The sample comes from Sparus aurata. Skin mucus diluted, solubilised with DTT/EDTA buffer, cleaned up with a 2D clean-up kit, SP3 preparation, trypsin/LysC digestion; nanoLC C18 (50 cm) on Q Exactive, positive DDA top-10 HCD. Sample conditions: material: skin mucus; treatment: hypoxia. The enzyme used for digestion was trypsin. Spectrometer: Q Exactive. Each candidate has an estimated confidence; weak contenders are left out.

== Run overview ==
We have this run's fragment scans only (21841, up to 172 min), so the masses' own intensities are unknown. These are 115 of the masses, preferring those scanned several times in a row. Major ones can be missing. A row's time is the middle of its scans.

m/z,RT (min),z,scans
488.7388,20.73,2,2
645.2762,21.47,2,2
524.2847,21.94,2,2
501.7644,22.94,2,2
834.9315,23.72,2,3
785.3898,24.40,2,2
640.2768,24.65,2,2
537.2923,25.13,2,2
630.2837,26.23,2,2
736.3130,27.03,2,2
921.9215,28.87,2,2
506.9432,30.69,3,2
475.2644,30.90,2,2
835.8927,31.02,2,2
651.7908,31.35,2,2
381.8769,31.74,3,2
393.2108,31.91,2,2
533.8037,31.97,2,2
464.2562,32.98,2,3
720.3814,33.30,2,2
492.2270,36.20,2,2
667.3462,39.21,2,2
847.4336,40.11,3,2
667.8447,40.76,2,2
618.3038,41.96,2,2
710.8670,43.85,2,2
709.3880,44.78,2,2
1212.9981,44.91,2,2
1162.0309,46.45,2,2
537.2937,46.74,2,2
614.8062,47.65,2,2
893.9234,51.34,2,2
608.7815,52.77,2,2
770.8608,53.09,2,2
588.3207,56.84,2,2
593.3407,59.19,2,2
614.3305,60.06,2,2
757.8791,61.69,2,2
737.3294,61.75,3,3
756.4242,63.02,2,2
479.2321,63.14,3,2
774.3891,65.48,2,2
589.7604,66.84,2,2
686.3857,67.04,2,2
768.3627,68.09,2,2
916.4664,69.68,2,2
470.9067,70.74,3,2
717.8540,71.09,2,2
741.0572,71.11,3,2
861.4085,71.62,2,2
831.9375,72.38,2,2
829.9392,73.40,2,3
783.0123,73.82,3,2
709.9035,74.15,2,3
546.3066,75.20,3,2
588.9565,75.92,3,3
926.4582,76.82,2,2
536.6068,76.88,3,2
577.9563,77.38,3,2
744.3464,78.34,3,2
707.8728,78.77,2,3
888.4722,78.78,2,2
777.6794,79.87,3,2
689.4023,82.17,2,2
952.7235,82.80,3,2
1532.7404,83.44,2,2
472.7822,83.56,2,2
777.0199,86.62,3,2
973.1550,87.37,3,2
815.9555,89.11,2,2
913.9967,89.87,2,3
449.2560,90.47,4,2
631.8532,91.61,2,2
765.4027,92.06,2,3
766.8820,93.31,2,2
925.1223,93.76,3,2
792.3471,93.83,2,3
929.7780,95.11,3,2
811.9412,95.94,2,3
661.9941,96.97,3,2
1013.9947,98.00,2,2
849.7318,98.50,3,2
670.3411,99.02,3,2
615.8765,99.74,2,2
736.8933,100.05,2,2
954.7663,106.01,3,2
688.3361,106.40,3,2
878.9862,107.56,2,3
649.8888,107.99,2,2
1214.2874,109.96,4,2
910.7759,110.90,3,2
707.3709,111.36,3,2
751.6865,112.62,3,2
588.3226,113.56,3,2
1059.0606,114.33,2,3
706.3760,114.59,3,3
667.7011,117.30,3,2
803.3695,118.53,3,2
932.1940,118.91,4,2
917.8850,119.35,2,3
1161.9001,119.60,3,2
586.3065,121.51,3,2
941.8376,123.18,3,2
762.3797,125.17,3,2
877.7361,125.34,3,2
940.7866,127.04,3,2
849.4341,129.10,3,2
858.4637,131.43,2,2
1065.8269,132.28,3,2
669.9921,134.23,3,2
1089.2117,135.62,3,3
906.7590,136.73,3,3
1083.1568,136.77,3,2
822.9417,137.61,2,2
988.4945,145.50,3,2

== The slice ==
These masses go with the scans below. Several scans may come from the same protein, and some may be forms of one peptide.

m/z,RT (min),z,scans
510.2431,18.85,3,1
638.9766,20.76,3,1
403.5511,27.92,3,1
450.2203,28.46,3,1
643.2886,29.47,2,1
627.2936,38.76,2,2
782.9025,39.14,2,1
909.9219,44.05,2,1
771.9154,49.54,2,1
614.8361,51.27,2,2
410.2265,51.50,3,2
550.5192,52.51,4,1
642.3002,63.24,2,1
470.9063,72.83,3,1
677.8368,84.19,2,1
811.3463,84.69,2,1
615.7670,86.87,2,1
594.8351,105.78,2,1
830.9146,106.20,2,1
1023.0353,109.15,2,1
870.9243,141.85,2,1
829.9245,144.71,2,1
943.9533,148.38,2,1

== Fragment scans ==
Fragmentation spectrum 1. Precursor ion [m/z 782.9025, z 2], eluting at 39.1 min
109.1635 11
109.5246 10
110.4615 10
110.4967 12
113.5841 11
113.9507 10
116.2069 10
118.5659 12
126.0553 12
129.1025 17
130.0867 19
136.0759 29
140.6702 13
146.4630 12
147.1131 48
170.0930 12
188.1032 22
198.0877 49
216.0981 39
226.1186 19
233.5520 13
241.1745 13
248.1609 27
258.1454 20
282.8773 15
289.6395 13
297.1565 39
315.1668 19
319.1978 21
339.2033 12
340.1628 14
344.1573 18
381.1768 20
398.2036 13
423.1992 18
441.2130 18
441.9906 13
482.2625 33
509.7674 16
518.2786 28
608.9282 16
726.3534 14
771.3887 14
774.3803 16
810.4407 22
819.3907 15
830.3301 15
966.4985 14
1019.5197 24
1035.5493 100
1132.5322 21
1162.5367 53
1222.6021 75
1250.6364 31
Marked peaks:
| m/z | ion |
|---|---|
| 147.1131 | y1+ +K |
| 248.1609 | y2+ +T |
| 319.1978 | y3+ +A |
| 482.2625 | y4+ +Y |
| 810.4407 | y7+ +NTL |
| 1035.5493 | y9+ +PQ |
| 518.2786 | y9++ |
| 1250.6364 | y11+ +TN |
| 216.0981 | b2+ +QS |
| 315.1668 | b3+ +V |
| 129.1025 | y1-H2O+ |
| 130.0867 | y1-NH3+ |
| 509.7674 | y9-NH3++ |
| 198.0877 | b2-H2O+ |
| 297.1565 | b3-H2O+ |
| 398.2036 | b4-H2O+ |
| 188.1032 | a2+ |
| 226.1186 | internal-PQ |
| 340.1628 | internal-NPQ |
| 344.1573 | internal-QNT |
| 441.2130 | internal-TNPQ |
| 136.0759 | immonium Y |
Proposed sequence: QSVTNPQNTLYATK
Match probability: 99%
Not ruled out: none

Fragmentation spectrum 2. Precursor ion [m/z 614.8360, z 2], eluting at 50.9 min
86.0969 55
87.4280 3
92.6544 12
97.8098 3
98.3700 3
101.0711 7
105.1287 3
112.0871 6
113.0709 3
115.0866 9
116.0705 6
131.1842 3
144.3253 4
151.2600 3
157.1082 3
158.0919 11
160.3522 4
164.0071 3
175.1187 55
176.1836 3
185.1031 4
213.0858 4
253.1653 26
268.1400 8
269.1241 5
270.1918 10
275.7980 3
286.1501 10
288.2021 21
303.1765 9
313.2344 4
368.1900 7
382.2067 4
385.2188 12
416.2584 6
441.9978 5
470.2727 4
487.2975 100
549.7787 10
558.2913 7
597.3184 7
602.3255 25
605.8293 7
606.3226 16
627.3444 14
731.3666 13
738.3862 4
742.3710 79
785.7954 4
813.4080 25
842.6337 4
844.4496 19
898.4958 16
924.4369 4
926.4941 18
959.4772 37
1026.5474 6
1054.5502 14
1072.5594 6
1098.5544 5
Marked peaks:
| m/z | ion |
|---|---|
| 175.1187 | y1+ +R |
| 303.1765 | y2+ +Q |
| 416.2584 | y3+ +L |
| 487.2975 | y4+ +A |
| 602.3255 | y5+ +D |
| 731.3666 | y6+ +E |
| 844.4496 | y7+ +L |
| 959.4772 | y8+ +D |
| 558.2913 | y9++ +R |
| 270.1918 | b2+ +IR |
| 385.2188 | b3+ +D |
| 627.3444 | b5+ +LE |
| 742.3710 | b6+ +D |
| 813.4080 | b7+ +A |
| 926.4941 | b8+ +L |
| 1054.5502 | b9+ +Q |
| 157.1082 | y1-H2O+ |
| 158.0919 | y1-NH3+ |
| 286.1501 | y2-NH3+ |
| 470.2727 | y4-NH3+ |
| 1098.5544 | y9-NH3+ |
| 549.7787 | y9-NH3++ |
| 253.1653 | b2-NH3+ |
| 368.1900 | b3-NH3+ |
| 898.4958 | a8+ |
| 605.8293 | p-H2O++ |
| 606.3226 | p-NH3++ |
| 86.0969 | immonium L/I |
| 101.0711 | immonium Q |
| 112.0871 | immonium R-NH3 |
Proposed sequence: IRDLEDALQR
Match probability: 99%
Not ruled out: none

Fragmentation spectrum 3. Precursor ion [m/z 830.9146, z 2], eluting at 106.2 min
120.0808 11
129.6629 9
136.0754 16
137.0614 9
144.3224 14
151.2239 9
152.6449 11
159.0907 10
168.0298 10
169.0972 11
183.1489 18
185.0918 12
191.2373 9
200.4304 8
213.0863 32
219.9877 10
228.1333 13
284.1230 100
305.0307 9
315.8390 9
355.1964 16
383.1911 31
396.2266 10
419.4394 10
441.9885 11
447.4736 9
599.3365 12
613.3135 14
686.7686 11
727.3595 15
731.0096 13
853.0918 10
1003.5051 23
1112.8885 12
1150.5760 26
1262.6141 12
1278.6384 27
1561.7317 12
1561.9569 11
Marked peaks:
| m/z | ion |
|---|---|
| 613.3135 | y5+ |
| 727.3595 | y6+ +N |
| 1003.5051 | y8+ +YL |
| 1150.5760 | y9+ +F |
| 1278.6384 | y10+ +Q |
| 213.0863 | b2+ +DP |
| 284.1230 | b3+ +A |
| 383.1911 | b4+ +V |
| 185.0918 | a2+ |
| 355.1964 | a4+ |
| 169.0972 | internal-PA |
| 228.1333 | internal-VQ |
| 120.0808 | immonium F |
| 136.0754 | immonium Y |
Proposed sequence: DPAVQFYLNTYTTK
Match probability: 99%
Not ruled out: none

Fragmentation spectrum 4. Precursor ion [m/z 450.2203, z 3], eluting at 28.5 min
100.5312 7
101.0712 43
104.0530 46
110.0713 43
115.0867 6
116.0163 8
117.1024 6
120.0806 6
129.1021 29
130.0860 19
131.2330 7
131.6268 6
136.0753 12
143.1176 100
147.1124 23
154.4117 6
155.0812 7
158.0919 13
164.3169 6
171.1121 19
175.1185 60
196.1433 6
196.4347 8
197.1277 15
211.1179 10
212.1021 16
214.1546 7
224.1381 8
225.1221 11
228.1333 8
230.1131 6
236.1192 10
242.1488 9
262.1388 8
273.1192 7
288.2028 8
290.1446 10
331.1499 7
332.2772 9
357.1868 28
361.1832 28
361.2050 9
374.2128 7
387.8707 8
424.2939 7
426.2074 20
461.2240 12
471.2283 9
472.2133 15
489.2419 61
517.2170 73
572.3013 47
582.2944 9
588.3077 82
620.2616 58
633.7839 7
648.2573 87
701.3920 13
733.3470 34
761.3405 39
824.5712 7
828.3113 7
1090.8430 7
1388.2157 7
Marked peaks:
| m/z | ion |
|---|---|
| 175.1185 | y1+ +R |
| 290.1446 | y2+ +D |
| 361.1832 | y3+ +A |
| 489.2419 | y4+ +Q |
| 588.3077 | y5+ +V |
| 701.3920 | y6+ +L |
| 357.1868 | b3+ +RAE |
| 517.2170 | b4+ +C[Carbamidomethyl] |
| 648.2573 | b5+ +M |
| 761.3405 | b6+ +L |
| 158.0919 | y1-NH3+ |
| 273.1192 | y2-NH3+ |
| 471.2283 | y4-H2O+ |
| 472.2133 | y4-NH3+ |
| 236.1192 | y4-H2O++ |
| 211.1179 | b2-NH3+ |
| 620.2616 | a5+ |
| 733.3470 | a6+ |
| 228.1333 | internal-VQ |
| 101.0712 | immonium Q |
| 104.0530 | immonium M |
Proposed sequence: RAEC[Carbamidomethyl]MLVQADR
Match probability: 99%
Not ruled out: none

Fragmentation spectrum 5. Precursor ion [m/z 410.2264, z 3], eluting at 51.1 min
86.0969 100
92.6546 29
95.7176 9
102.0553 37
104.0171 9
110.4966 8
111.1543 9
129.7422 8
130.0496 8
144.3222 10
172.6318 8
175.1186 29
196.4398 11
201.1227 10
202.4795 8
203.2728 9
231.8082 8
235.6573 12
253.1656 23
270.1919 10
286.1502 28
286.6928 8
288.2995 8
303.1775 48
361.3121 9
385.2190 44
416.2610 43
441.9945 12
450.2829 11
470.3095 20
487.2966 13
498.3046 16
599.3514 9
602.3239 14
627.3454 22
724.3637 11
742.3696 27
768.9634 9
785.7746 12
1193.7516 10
The same neutral mass as scan 2, in a different charge state and at about the same time. The peaks in common include scan 2's b3+, b5+, b6+, y1+, y2+, y3+, y4+ and y5+.
Marked peaks:
| m/z | ion |
|---|---|
| 175.1186 | y1+ +R |
| 303.1775 | y2+ +Q |
| 416.2610 | y3+ +L |
| 487.2966 | y4+ +A |
| 602.3239 | y5+ +D |
| 270.1919 | b2+ +IR |
| 385.2190 | b3+ +D |
| 498.3046 | b4+ +L |
| 627.3454 | b5+ +E |
| 742.3696 | b6+ +D |
| 286.1502 | y2-NH3+ |
| 253.1656 | b2-NH3+ |
| 724.3637 | b6-H2O+ |
| 470.3095 | a4+ |
| 599.3514 | a5+ |
| 86.0969 | immonium L/I |
| 102.0553 | immonium E |
Proposed sequence: IRDLEDALQR
Match probability: 99%
Not ruled out: none

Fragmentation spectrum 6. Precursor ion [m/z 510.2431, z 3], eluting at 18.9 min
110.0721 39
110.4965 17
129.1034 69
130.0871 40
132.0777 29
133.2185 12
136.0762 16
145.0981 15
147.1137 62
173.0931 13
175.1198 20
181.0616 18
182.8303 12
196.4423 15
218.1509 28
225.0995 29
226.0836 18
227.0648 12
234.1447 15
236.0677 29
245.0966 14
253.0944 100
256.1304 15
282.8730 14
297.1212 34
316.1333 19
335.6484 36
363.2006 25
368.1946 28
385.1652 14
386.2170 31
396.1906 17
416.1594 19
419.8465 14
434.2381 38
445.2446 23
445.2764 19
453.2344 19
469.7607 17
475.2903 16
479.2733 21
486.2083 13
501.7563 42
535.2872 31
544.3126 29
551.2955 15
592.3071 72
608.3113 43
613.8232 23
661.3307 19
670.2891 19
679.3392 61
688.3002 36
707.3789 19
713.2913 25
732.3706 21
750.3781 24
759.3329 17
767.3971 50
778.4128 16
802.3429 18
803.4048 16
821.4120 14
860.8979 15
Marked peaks:
| m/z | ion |
|---|---|
| 175.1198 | y1+ +R |
| 363.2006 | y3+ +TS |
| 434.2381 | y4+ +A |
| 535.2872 | y5+ +T |
| 592.3071 | y6+ +G |
| 679.3392 | y7+ +S |
| 750.3781 | y8+ +A |
| 821.4120 | y9+ +A |
| 245.0966 | b2+ +M[Oxidation]P |
| 316.1333 | b3+ +A |
| 661.3307 | y7-H2O+ |
| 732.3706 | y8-H2O+ |
| 803.4048 | y9-H2O+ |
| 486.2083 | b5-H2O+ |
| 688.3002 | b7-H2O+ |
| 759.3329 | b8-H2O+ |
| 256.1304 | internal-PAS |
Proposed sequence: M[Oxidation]PASTTTAASGTATSR picked at isotope +2
Match probability: 85%
Not ruled out: MP[Oxidation]ASTTTAASGTATSR picked at isotope +2 (15%)
The site of the modification is ambiguous.

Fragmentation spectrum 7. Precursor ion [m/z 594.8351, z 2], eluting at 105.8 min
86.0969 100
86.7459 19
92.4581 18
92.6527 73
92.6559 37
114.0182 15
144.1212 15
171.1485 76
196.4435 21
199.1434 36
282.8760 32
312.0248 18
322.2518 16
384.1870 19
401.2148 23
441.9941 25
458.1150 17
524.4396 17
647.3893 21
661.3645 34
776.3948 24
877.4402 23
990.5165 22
Marked peaks:
| m/z | ion |
|---|---|
| 401.2148 | y3+ +PER |
| 661.3645 | y5+ +LF |
| 776.3948 | y6+ +D |
| 877.4402 | y7+ +T |
| 990.5165 | y8+ +I |
| 199.1434 | b2+ +VV |
| 384.1870 | y3-NH3+ |
| 171.1485 | a2+ |
| 86.0969 | immonium L/I |
Proposed sequence: VVITDLFPER
Match probability: 99%
Not ruled out: none

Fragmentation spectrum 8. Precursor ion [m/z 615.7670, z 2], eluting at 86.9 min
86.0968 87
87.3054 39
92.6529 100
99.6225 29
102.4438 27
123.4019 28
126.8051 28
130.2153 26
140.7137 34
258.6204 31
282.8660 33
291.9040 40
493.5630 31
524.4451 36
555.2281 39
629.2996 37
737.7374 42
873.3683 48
Marked peaks:
| m/z | ion |
|---|---|
| 629.2996 | y5+ |
| 873.3683 | y7+ +DE |
| 86.0968 | immonium L/I |
Proposed sequence: [Acetyl]-SDIDEGFYSR
Match probability: 60%
Not ruled out: none

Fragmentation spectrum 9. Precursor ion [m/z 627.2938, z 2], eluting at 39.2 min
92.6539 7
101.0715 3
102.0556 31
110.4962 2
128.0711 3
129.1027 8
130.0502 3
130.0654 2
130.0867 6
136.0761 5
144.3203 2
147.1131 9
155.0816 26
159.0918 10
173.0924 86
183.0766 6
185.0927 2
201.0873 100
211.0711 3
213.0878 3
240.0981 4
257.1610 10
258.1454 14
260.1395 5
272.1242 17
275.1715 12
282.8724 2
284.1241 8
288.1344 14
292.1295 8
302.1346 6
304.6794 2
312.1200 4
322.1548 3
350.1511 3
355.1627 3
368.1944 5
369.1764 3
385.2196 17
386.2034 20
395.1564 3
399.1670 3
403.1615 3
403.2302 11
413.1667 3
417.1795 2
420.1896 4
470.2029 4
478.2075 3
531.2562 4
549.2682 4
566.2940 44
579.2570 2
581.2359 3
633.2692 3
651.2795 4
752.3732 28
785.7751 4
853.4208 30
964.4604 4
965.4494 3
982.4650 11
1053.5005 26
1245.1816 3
Marked peaks:
| m/z | ion |
|---|---|
| 147.1131 | y1+ +K |
| 275.1715 | y2+ +Q |
| 403.2302 | y3+ +Q |
| 566.2940 | y4+ +Y |
| 752.3732 | y5+ +W |
| 853.4208 | y6+ +T |
| 982.4650 | y7+ +E |
| 1053.5005 | y8+ +A |
| 201.0873 | b2+ +AE |
| 272.1242 | b3+ +A |
| 129.1027 | y1-H2O+ |
| 130.0867 | y1-NH3+ |
| 257.1610 | y2-H2O+ |
| 258.1454 | y2-NH3+ |
| 385.2196 | y3-H2O+ |
| 386.2034 | y3-NH3+ |
| 549.2682 | y4-NH3+ |
| 964.4604 | y7-H2O+ |
| 183.0766 | b2-H2O+ |
| 173.0924 | a2+ |
| 260.1395 | internal-TW-CO |
| 284.1241 | internal-AET-H2O |
| 288.1344 | internal-TW |
| 292.1295 | internal-YQ |
| 302.1346 | internal-AET |
| 322.1548 | internal-WY-CO |
| 350.1511 | internal-WY |
| 399.1670 | internal-ETW-H2O |
| 417.1795 | internal-ETW |
| 420.1896 | internal-YQQ |
| 478.2075 | internal-WYQ |
| 579.2570 | internal-TWYQ |
| 101.0715 | immonium Q |
| 102.0556 | immonium E |
| 136.0761 | immonium Y |
| 159.0918 | immonium W |
Proposed sequence: AEAETWYQQK
Match probability: 99%
Not ruled out: none

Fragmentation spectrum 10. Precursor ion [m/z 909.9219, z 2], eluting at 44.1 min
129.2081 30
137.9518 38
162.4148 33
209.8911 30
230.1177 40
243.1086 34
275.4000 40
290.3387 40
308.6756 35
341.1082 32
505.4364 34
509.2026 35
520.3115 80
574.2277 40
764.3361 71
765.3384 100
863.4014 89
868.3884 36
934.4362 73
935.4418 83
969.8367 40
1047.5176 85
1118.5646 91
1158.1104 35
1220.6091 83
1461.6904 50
Marked peaks:
| m/z | ion |
|---|---|
| 764.3361 | y6+ |
| 863.4014 | y7+ +V |
| 934.4362 | y8+ +A |
| 1047.5176 | y9+ +L |
| 1118.5646 | y10+ +A |
| 1461.6904 | y13+ +NQT |
| 341.1082 | b3-NH3+ |
| 868.3884 | b8-NH3+ |
| 935.4418 | y8+ isotope |
Proposed sequence: NNENQTALAVTQAEC[Carbamidomethyl]R
Match probability: 90%
Not ruled out: none

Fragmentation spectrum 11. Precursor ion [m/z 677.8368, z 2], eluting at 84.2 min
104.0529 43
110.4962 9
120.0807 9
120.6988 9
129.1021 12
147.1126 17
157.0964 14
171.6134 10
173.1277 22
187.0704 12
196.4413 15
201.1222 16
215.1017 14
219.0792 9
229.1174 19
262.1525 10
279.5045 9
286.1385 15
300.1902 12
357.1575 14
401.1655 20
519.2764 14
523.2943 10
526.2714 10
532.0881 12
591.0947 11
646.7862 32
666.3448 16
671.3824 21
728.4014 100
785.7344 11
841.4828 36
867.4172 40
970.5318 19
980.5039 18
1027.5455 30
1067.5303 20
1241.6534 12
Marked peaks:
| m/z | ion |
|---|---|
| 147.1126 | y1+ +K |
| 519.2764 | y5+ |
| 666.3448 | y6+ +F |
| 867.4172 | y8+ +SN |
| 980.5039 | y9+ +I |
| 1067.5303 | y10+ +S |
| 157.0964 | b2+ +VG |
| 357.1575 | b4-H2O+ |
| 129.1021 | a2+ |
| 286.1385 | internal-GDI |
| 104.0529 | immonium M |
| 120.0807 | immonium F |
Proposed sequence: VGMSISNFSGDIK
Match probability: 99%
Not ruled out: none

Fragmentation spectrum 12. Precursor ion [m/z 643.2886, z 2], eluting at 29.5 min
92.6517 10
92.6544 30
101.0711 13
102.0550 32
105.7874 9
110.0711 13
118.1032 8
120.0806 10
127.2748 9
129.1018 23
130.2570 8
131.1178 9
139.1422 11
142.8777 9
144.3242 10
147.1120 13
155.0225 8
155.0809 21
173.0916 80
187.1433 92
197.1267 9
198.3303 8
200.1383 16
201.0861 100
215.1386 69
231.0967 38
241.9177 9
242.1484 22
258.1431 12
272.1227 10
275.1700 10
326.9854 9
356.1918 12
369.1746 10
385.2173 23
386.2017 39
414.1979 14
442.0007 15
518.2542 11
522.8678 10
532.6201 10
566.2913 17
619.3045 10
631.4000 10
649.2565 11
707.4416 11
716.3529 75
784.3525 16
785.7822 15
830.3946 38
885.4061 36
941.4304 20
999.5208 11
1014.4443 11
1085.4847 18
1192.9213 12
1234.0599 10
Compared with scan 9, this peptide measures about 31.99 Da heavier. Recurring here: that scan's b2+, b3+, y1+, y2+ and y4+. Moved by the same mass: scan 9's y5+ to 784.3525, y6+ to 885.4061, y7+ to 1014.4443, y8+ to 1085.4847.
Marked peaks:
| m/z | ion |
|---|---|
| 147.1120 | y1+ +K |
| 275.1700 | y2+ +Q |
| 566.2913 | y4+ +YQ |
| 784.3525 | y5+ +W[Dioxidation] |
| 885.4061 | y6+ +T |
| 1014.4443 | y7+ +E |
| 1085.4847 | y8+ +A |
| 201.0861 | b2+ +AE |
| 272.1227 | b3+ +A |
| 129.1018 | y1-H2O+ |
| 258.1431 | y2-NH3+ |
| 385.2173 | y3-H2O+ |
| 386.2017 | y3-NH3+ |
| 173.0916 | a2+ |
| 101.0711 | immonium Q |
| 102.0550 | immonium E |
Proposed sequence: AEAETW[Dioxidation]YQQK
Match probability: 90%
Not ruled out: none

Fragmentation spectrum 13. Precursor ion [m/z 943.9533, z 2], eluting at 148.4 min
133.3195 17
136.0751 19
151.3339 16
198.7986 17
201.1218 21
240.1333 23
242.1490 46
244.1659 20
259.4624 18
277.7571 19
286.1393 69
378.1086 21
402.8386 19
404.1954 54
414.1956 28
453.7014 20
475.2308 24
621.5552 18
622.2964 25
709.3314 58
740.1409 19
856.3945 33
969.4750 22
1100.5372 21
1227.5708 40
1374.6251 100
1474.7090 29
Marked peaks:
| m/z | ion |
|---|---|
| 244.1659 | y2+ +PK |
| 404.1954 | y3+ +C[Carbamidomethyl] |
| 475.2308 | y4+ +A |
| 622.2964 | y5+ +F |
| 709.3314 | y6+ +S |
| 856.3945 | y7+ +F |
| 969.4750 | y8+ +L |
| 1227.5708 | y10+ +EE |
| 1374.6251 | y11+ +F |
| 286.1393 | b3+ +GDL |
| 414.1956 | b4+ +Q |
| 242.1490 | internal-LQ |
Proposed sequence: GDLQVFEELFSFAC[Carbamidomethyl]PK
Match probability: 99%
Not ruled out: none

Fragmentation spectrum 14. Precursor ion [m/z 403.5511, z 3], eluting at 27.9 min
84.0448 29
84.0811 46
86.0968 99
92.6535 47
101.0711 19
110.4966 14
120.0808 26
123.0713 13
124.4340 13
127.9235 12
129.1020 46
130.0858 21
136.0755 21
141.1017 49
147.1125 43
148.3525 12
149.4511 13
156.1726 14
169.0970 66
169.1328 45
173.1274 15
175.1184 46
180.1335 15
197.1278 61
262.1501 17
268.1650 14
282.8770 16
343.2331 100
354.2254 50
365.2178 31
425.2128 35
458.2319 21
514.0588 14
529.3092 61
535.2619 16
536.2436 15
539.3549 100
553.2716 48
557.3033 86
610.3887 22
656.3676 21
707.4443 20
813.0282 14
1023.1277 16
Marked peaks:
| m/z | ion |
|---|---|
| 175.1184 | y1+ +R |
| 262.1501 | y2+ +S |
| 425.2128 | y3+ +Y |
| 553.2716 | y4+ +Q |
| 458.2319 | b4+ |
| 557.3033 | b5+ +V |
| 656.3676 | b6+ +V |
| 535.2619 | y4-H2O+ |
| 536.2436 | y4-NH3+ |
| 529.3092 | a5+ |
| 84.0448 | immonium Q-NH3 |
| 101.0711 | immonium Q |
| 136.0755 | immonium Y |
Proposed sequence: DRVSVVQYSR
Match probability: 99%
Not ruled out: none

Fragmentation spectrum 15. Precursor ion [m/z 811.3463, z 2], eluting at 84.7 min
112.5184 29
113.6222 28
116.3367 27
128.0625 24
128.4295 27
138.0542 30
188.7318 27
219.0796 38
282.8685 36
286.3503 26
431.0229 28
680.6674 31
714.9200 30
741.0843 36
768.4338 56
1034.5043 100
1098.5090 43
Marked peaks:
| m/z | ion |
|---|---|
| 1098.5090 | y10+ |
| 219.0796 | b2+ +MS |
| 1034.5043 | y10-CH4SO+ |
Proposed sequence: MSM[Oxidation]ASPSVGSMFM[Oxidation]AR
Match probability: 30%
Not ruled out: MSM[Oxidation]ASPSVGSM[Oxidation]FMAR (25%)
The site of the modification is ambiguous.

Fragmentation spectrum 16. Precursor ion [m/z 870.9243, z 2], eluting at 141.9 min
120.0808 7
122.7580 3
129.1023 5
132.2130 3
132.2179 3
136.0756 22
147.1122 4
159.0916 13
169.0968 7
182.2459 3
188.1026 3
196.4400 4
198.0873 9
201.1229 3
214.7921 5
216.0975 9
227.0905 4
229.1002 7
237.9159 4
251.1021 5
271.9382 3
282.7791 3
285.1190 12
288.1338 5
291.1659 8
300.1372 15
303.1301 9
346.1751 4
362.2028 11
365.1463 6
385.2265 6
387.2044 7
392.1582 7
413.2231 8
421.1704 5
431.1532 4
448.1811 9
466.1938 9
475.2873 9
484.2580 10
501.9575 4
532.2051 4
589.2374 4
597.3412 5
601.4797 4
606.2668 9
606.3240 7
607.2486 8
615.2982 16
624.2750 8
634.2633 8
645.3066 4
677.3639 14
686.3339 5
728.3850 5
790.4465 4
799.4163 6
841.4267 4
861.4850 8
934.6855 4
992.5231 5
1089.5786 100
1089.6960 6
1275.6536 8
Marked peaks:
| m/z | ion |
|---|---|
| 147.1122 | y1+ +K |
| 291.1659 | y3+ +SG |
| 362.2028 | y4+ +A |
| 475.2873 | y5+ +L |
| 606.3240 | y6+ +M |
| 677.3639 | y7+ +A |
| 790.4465 | y8+ +I |
| 861.4850 | y9+ +A |
| 992.5231 | y10+ +M |
| 1089.5786 | y11+ +P |
| 1275.6536 | y12+ +W |
| 251.1021 | b2+ +YS |
| 365.1463 | b3+ +N |
| 466.1938 | b4+ +T |
| 129.1023 | y1-H2O+ |
| 448.1811 | b4-H2O+ |
| 634.2633 | b5-H2O+ |
| 188.1026 | internal-NT-CO |
| 198.0873 | internal-NT-H2O |
| 216.0975 | internal-NT |
| 229.1002 | internal-PM |
| 285.1190 | internal-SNT-H2O |
| 288.1338 | internal-TW |
| 300.1372 | internal-PMA |
| 303.1301 | internal-SNT |
| 387.2044 | internal-MAIA |
| 413.2231 | internal-PMAI |
| 484.2580 | internal-PMAIA |
| 615.2982 | internal-PMAIAM |
| 136.0756 | immonium Y |
| 159.0916 | immonium W |
Proposed sequence: YSNTWPMAIAMLASGK
Match probability: 99%
Not ruled out: none

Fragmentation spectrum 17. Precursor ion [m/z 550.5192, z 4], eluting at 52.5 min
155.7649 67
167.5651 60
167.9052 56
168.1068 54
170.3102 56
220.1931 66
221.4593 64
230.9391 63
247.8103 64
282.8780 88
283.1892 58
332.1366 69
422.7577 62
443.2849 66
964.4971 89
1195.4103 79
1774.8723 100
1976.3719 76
Marked peaks: none made
Proposed sequence: no peptide assigned

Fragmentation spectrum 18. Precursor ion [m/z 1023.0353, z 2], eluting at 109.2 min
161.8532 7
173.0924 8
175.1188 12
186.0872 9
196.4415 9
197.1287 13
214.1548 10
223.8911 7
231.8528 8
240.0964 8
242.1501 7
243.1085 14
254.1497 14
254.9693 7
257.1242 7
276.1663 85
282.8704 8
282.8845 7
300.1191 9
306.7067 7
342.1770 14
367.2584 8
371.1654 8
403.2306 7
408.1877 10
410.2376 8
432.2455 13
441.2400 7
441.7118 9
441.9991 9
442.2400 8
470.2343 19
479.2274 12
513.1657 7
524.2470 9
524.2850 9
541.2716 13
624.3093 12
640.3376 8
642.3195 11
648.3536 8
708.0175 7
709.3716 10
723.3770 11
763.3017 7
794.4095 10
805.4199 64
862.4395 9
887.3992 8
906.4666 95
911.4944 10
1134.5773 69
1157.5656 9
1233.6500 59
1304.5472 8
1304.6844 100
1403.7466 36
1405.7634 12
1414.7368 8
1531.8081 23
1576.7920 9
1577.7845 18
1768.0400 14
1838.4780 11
Marked peaks:
| m/z | ion |
|---|---|
| 175.1188 | y1+ +R |
| 276.1663 | y2+ +T |
| 805.4199 | y7+ |
| 906.4666 | y8+ +T |
| 1134.5773 | y10+ +ID |
| 1233.6500 | y11+ +V |
| 1304.6844 | y12+ +A |
| 1403.7466 | y13+ +V |
| 1531.8081 | y14+ +Q |
| 173.0924 | b2+ +AT |
| 642.3195 | b7+ |
| 911.4944 | b10+ +VAV |
| 254.1497 | b3-H2O+ |
| 624.3093 | b7-H2O+ |
| 723.3770 | b8-H2O+ |
| 794.4095 | b9-H2O+ |
| 186.0872 | internal-GQ |
| 243.1085 | internal-GGQ |
| 257.1242 | internal-QQ |
| 342.1770 | internal-VGGQ |
| 371.1654 | internal-GGQQ |
Proposed sequence: ATVGGQQVAVIDTPGLFDTR
Match probability: 99%
Not ruled out: none

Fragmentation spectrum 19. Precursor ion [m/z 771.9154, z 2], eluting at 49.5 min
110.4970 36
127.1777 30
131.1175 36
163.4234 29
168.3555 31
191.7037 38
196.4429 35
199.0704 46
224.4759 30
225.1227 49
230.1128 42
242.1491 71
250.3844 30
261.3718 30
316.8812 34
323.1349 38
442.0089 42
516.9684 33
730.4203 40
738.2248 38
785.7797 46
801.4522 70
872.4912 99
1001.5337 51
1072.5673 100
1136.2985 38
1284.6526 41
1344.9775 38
Marked peaks:
| m/z | ion |
|---|---|
| 730.4203 | y6+ |
| 801.4522 | y7+ +A |
| 872.4912 | y8+ +A |
| 1001.5337 | y9+ +E |
| 1072.5673 | y10+ +A |
| 242.1491 | b2+ +LQ |
| 1284.6526 | y12-NH3+ |
| 225.1227 | b2-NH3+ |
| 230.1128 | internal-QT |
Proposed sequence: LQQTAEAATVLNQR
Match probability: 90%
Not ruled out: none

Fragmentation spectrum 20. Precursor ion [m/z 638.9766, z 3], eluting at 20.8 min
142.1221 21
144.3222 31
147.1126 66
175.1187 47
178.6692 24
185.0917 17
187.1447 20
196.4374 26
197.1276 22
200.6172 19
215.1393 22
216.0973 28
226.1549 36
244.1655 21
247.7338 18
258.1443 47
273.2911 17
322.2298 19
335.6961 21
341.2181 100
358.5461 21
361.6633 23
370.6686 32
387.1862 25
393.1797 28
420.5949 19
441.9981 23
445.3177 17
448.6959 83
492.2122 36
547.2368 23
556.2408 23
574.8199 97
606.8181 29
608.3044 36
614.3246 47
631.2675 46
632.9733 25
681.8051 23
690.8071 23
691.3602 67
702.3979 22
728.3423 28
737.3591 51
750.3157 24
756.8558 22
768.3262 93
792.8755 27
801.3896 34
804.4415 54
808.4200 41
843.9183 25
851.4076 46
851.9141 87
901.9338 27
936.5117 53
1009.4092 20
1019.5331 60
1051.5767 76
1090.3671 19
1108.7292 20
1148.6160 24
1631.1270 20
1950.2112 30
Marked peaks:
| m/z | ion |
|---|---|
| 147.1126 | y1+ +K |
| 691.3602 | y6+ |
| 804.4415 | y7+ +I |
| 1019.5331 | y9+ +SQ |
| 631.2675 | b5+ |
| 768.3262 | b6+ +H |
| 448.6959 | b7++ +Q |
| 492.2122 | b8++ +S |
| 556.2408 | b9++ +Q |
| 258.1443 | y2-H2O+ |
| 387.1862 | y3-NH3+ |
| 750.3157 | b6-H2O+ |
| 547.2368 | b9-H2O++ |
| 690.8071 | b12-H2O++ |
| 632.9733 | p-H2O+++ |
Proposed sequence: ETRDEHQSQISSLQEK
Match probability: 90%
Not ruled out: none

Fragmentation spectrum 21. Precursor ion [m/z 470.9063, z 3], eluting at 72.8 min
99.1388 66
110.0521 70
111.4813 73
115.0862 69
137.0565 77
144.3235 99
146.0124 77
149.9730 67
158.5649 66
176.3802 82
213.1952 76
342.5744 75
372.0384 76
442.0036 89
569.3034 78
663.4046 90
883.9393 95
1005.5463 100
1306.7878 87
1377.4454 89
Marked peaks: none made
Proposed sequence: no peptide assigned

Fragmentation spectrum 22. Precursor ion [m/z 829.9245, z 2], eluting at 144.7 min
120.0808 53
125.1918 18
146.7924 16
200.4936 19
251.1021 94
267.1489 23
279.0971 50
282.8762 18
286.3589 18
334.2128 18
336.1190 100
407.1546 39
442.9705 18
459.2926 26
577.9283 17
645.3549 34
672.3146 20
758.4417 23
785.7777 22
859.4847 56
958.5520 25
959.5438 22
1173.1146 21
Marked peaks:
| m/z | ion |
|---|---|
| 459.2926 | y4+ |
| 645.3549 | y6+ +AD |
| 758.4417 | y7+ +I |
| 859.4847 | y8+ +T |
| 958.5520 | y9+ +V |
| 279.0971 | b2+ +DY |
| 336.1190 | b3+ +G |
| 407.1546 | b4+ +A |
| 251.1021 | a2+ |
| 120.0808 | immonium F |
Proposed sequence: DYGAFFVTIADLQAK
Match probability: 99%
Not ruled out: none

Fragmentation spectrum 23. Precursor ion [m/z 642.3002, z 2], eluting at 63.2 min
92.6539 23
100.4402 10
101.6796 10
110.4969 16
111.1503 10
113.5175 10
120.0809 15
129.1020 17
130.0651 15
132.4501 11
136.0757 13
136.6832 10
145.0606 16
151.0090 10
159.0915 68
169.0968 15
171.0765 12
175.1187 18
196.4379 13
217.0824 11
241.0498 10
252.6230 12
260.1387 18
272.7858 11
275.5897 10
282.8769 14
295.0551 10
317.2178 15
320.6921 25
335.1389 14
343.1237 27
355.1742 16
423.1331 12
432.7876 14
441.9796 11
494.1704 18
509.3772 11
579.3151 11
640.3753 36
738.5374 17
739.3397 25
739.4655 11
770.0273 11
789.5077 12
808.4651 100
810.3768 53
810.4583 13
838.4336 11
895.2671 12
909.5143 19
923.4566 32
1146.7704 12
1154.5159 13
Marked peaks:
| m/z | ion |
|---|---|
| 317.2178 | y3+ +AVK |
| 579.3151 | y5+ +FD |
| 739.3397 | y6+ +C[Carbamidomethyl] |
| 810.3768 | y7+ +A |
| 923.4566 | y8+ +L |
| 145.0606 | b2+ +SG |
| 129.1020 | y1-H2O+ |
| 343.1237 | b4-H2O+ |
| 423.1331 | internal-C[Carbamidomethyl]FD |
| 494.1704 | internal-AC[Carbamidomethyl]FD |
| 120.0809 | immonium F |
Proposed sequence: SGSELAC[Carbamidomethyl]FDAVK
Match probability: 99%
Not ruled out: none

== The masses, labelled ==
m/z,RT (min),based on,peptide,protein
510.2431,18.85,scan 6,M[Oxidation]PASTTTAASGTATSR picked at isotope +2 (site uncertain),EIF3L
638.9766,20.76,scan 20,ETRDEHQSQISSLQEK,CLIP1
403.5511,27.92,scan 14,DRVSVVQYSR,VWFA domain-containing protein (A0A671VBJ5)
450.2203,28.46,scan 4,RAEC[Carbamidomethyl]MLVQADR,Plastin-3 (A0A671WPF7)
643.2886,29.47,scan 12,AEAETW[Dioxidation]YQQK,Keratin 5 (A0A671UA90) (or a close relative)
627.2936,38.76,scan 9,AEAETWYQQK,Keratin 5 (A0A671UA90) (or a close relative)
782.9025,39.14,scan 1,QSVTNPQNTLYATK,HSPA9
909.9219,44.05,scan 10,NNENQTALAVTQAEC[Carbamidomethyl]R,KTN1
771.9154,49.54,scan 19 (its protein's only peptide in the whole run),LQQTAEAATVLNQR,Epidermal growth factor receptor kinase substrate 8-like protein 1 (A0A671W3Y2) (rests on one peptide)
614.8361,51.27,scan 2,IRDLEDALQR,Keratin 5 (A0A671UA90) (or a close relative)
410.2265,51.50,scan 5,IRDLEDALQR,Keratin 5 (A0A671UA90) (or a close relative)
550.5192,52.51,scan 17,not assigned,-
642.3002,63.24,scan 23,SGSELAC[Carbamidomethyl]FDAVK,MDH1
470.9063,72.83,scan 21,not assigned,-
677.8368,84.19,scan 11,VGMSISNFSGDIK,Plastin-3 (A0A671WPF7)
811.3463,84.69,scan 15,MSM[Oxidation]ASPSVGSMFM[Oxidation]AR (only a guess),"Keratin 5 (A0A671UA90) (or a close relative), if the peptide is right"
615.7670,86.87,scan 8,[Acetyl]-SDIDEGFYSR (uncertain),"uba7, if the peptide is right"
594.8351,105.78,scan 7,VVITDLFPER,SORD
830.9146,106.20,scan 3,DPAVQFYLNTYTTK,VWFA domain-containing protein (A0A671VBJ5)
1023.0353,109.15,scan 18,ATVGGQQVAVIDTPGLFDTR,GTPase IMAP family member 7-like (A0A671V9X4)
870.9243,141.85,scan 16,YSNTWPMAIAMLASGK,SORD
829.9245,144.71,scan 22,DYGAFFVTIADLQAK,"Keratin, type I cytoskeletal 13-like (A0A671WE89) (or a close relative)"
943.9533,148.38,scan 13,GDLQVFEELFSFAC[Carbamidomethyl]PK,EIF3L

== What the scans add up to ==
- Scans 2, 5, 9 and 12: 2 peptides of Keratin 5 (LOC115584555, A0A671UA90). These scans cover residues 343-352 and 420-429 of its 561 residues. Scan 15 may belong here too.
- Scans 3 and 14: 2 peptides of VWFA domain-containing protein (A0A671VBJ5). These scans cover residues 53-62 and 1008-1021 of its 1926 residues.
- Scans 4 and 11: 2 peptides of Plastin-3 (LOC115568982, A0A671WPF7). These scans cover residues 262-274 and 320-330 of its 612 residues.
- Scans 6 and 13: 2 peptides of Eukaryotic translation initiation factor 3 subunit L (EIF3L, A0A671XI04). These scans cover residues 365-380 and 521-536 of its 536 residues.
- Scans 7 and 16: 2 peptides of Sorbitol dehydrogenase (SORD, A0A671VAM2). These scans cover residues 196-205 and 297-312 of its 354 residues.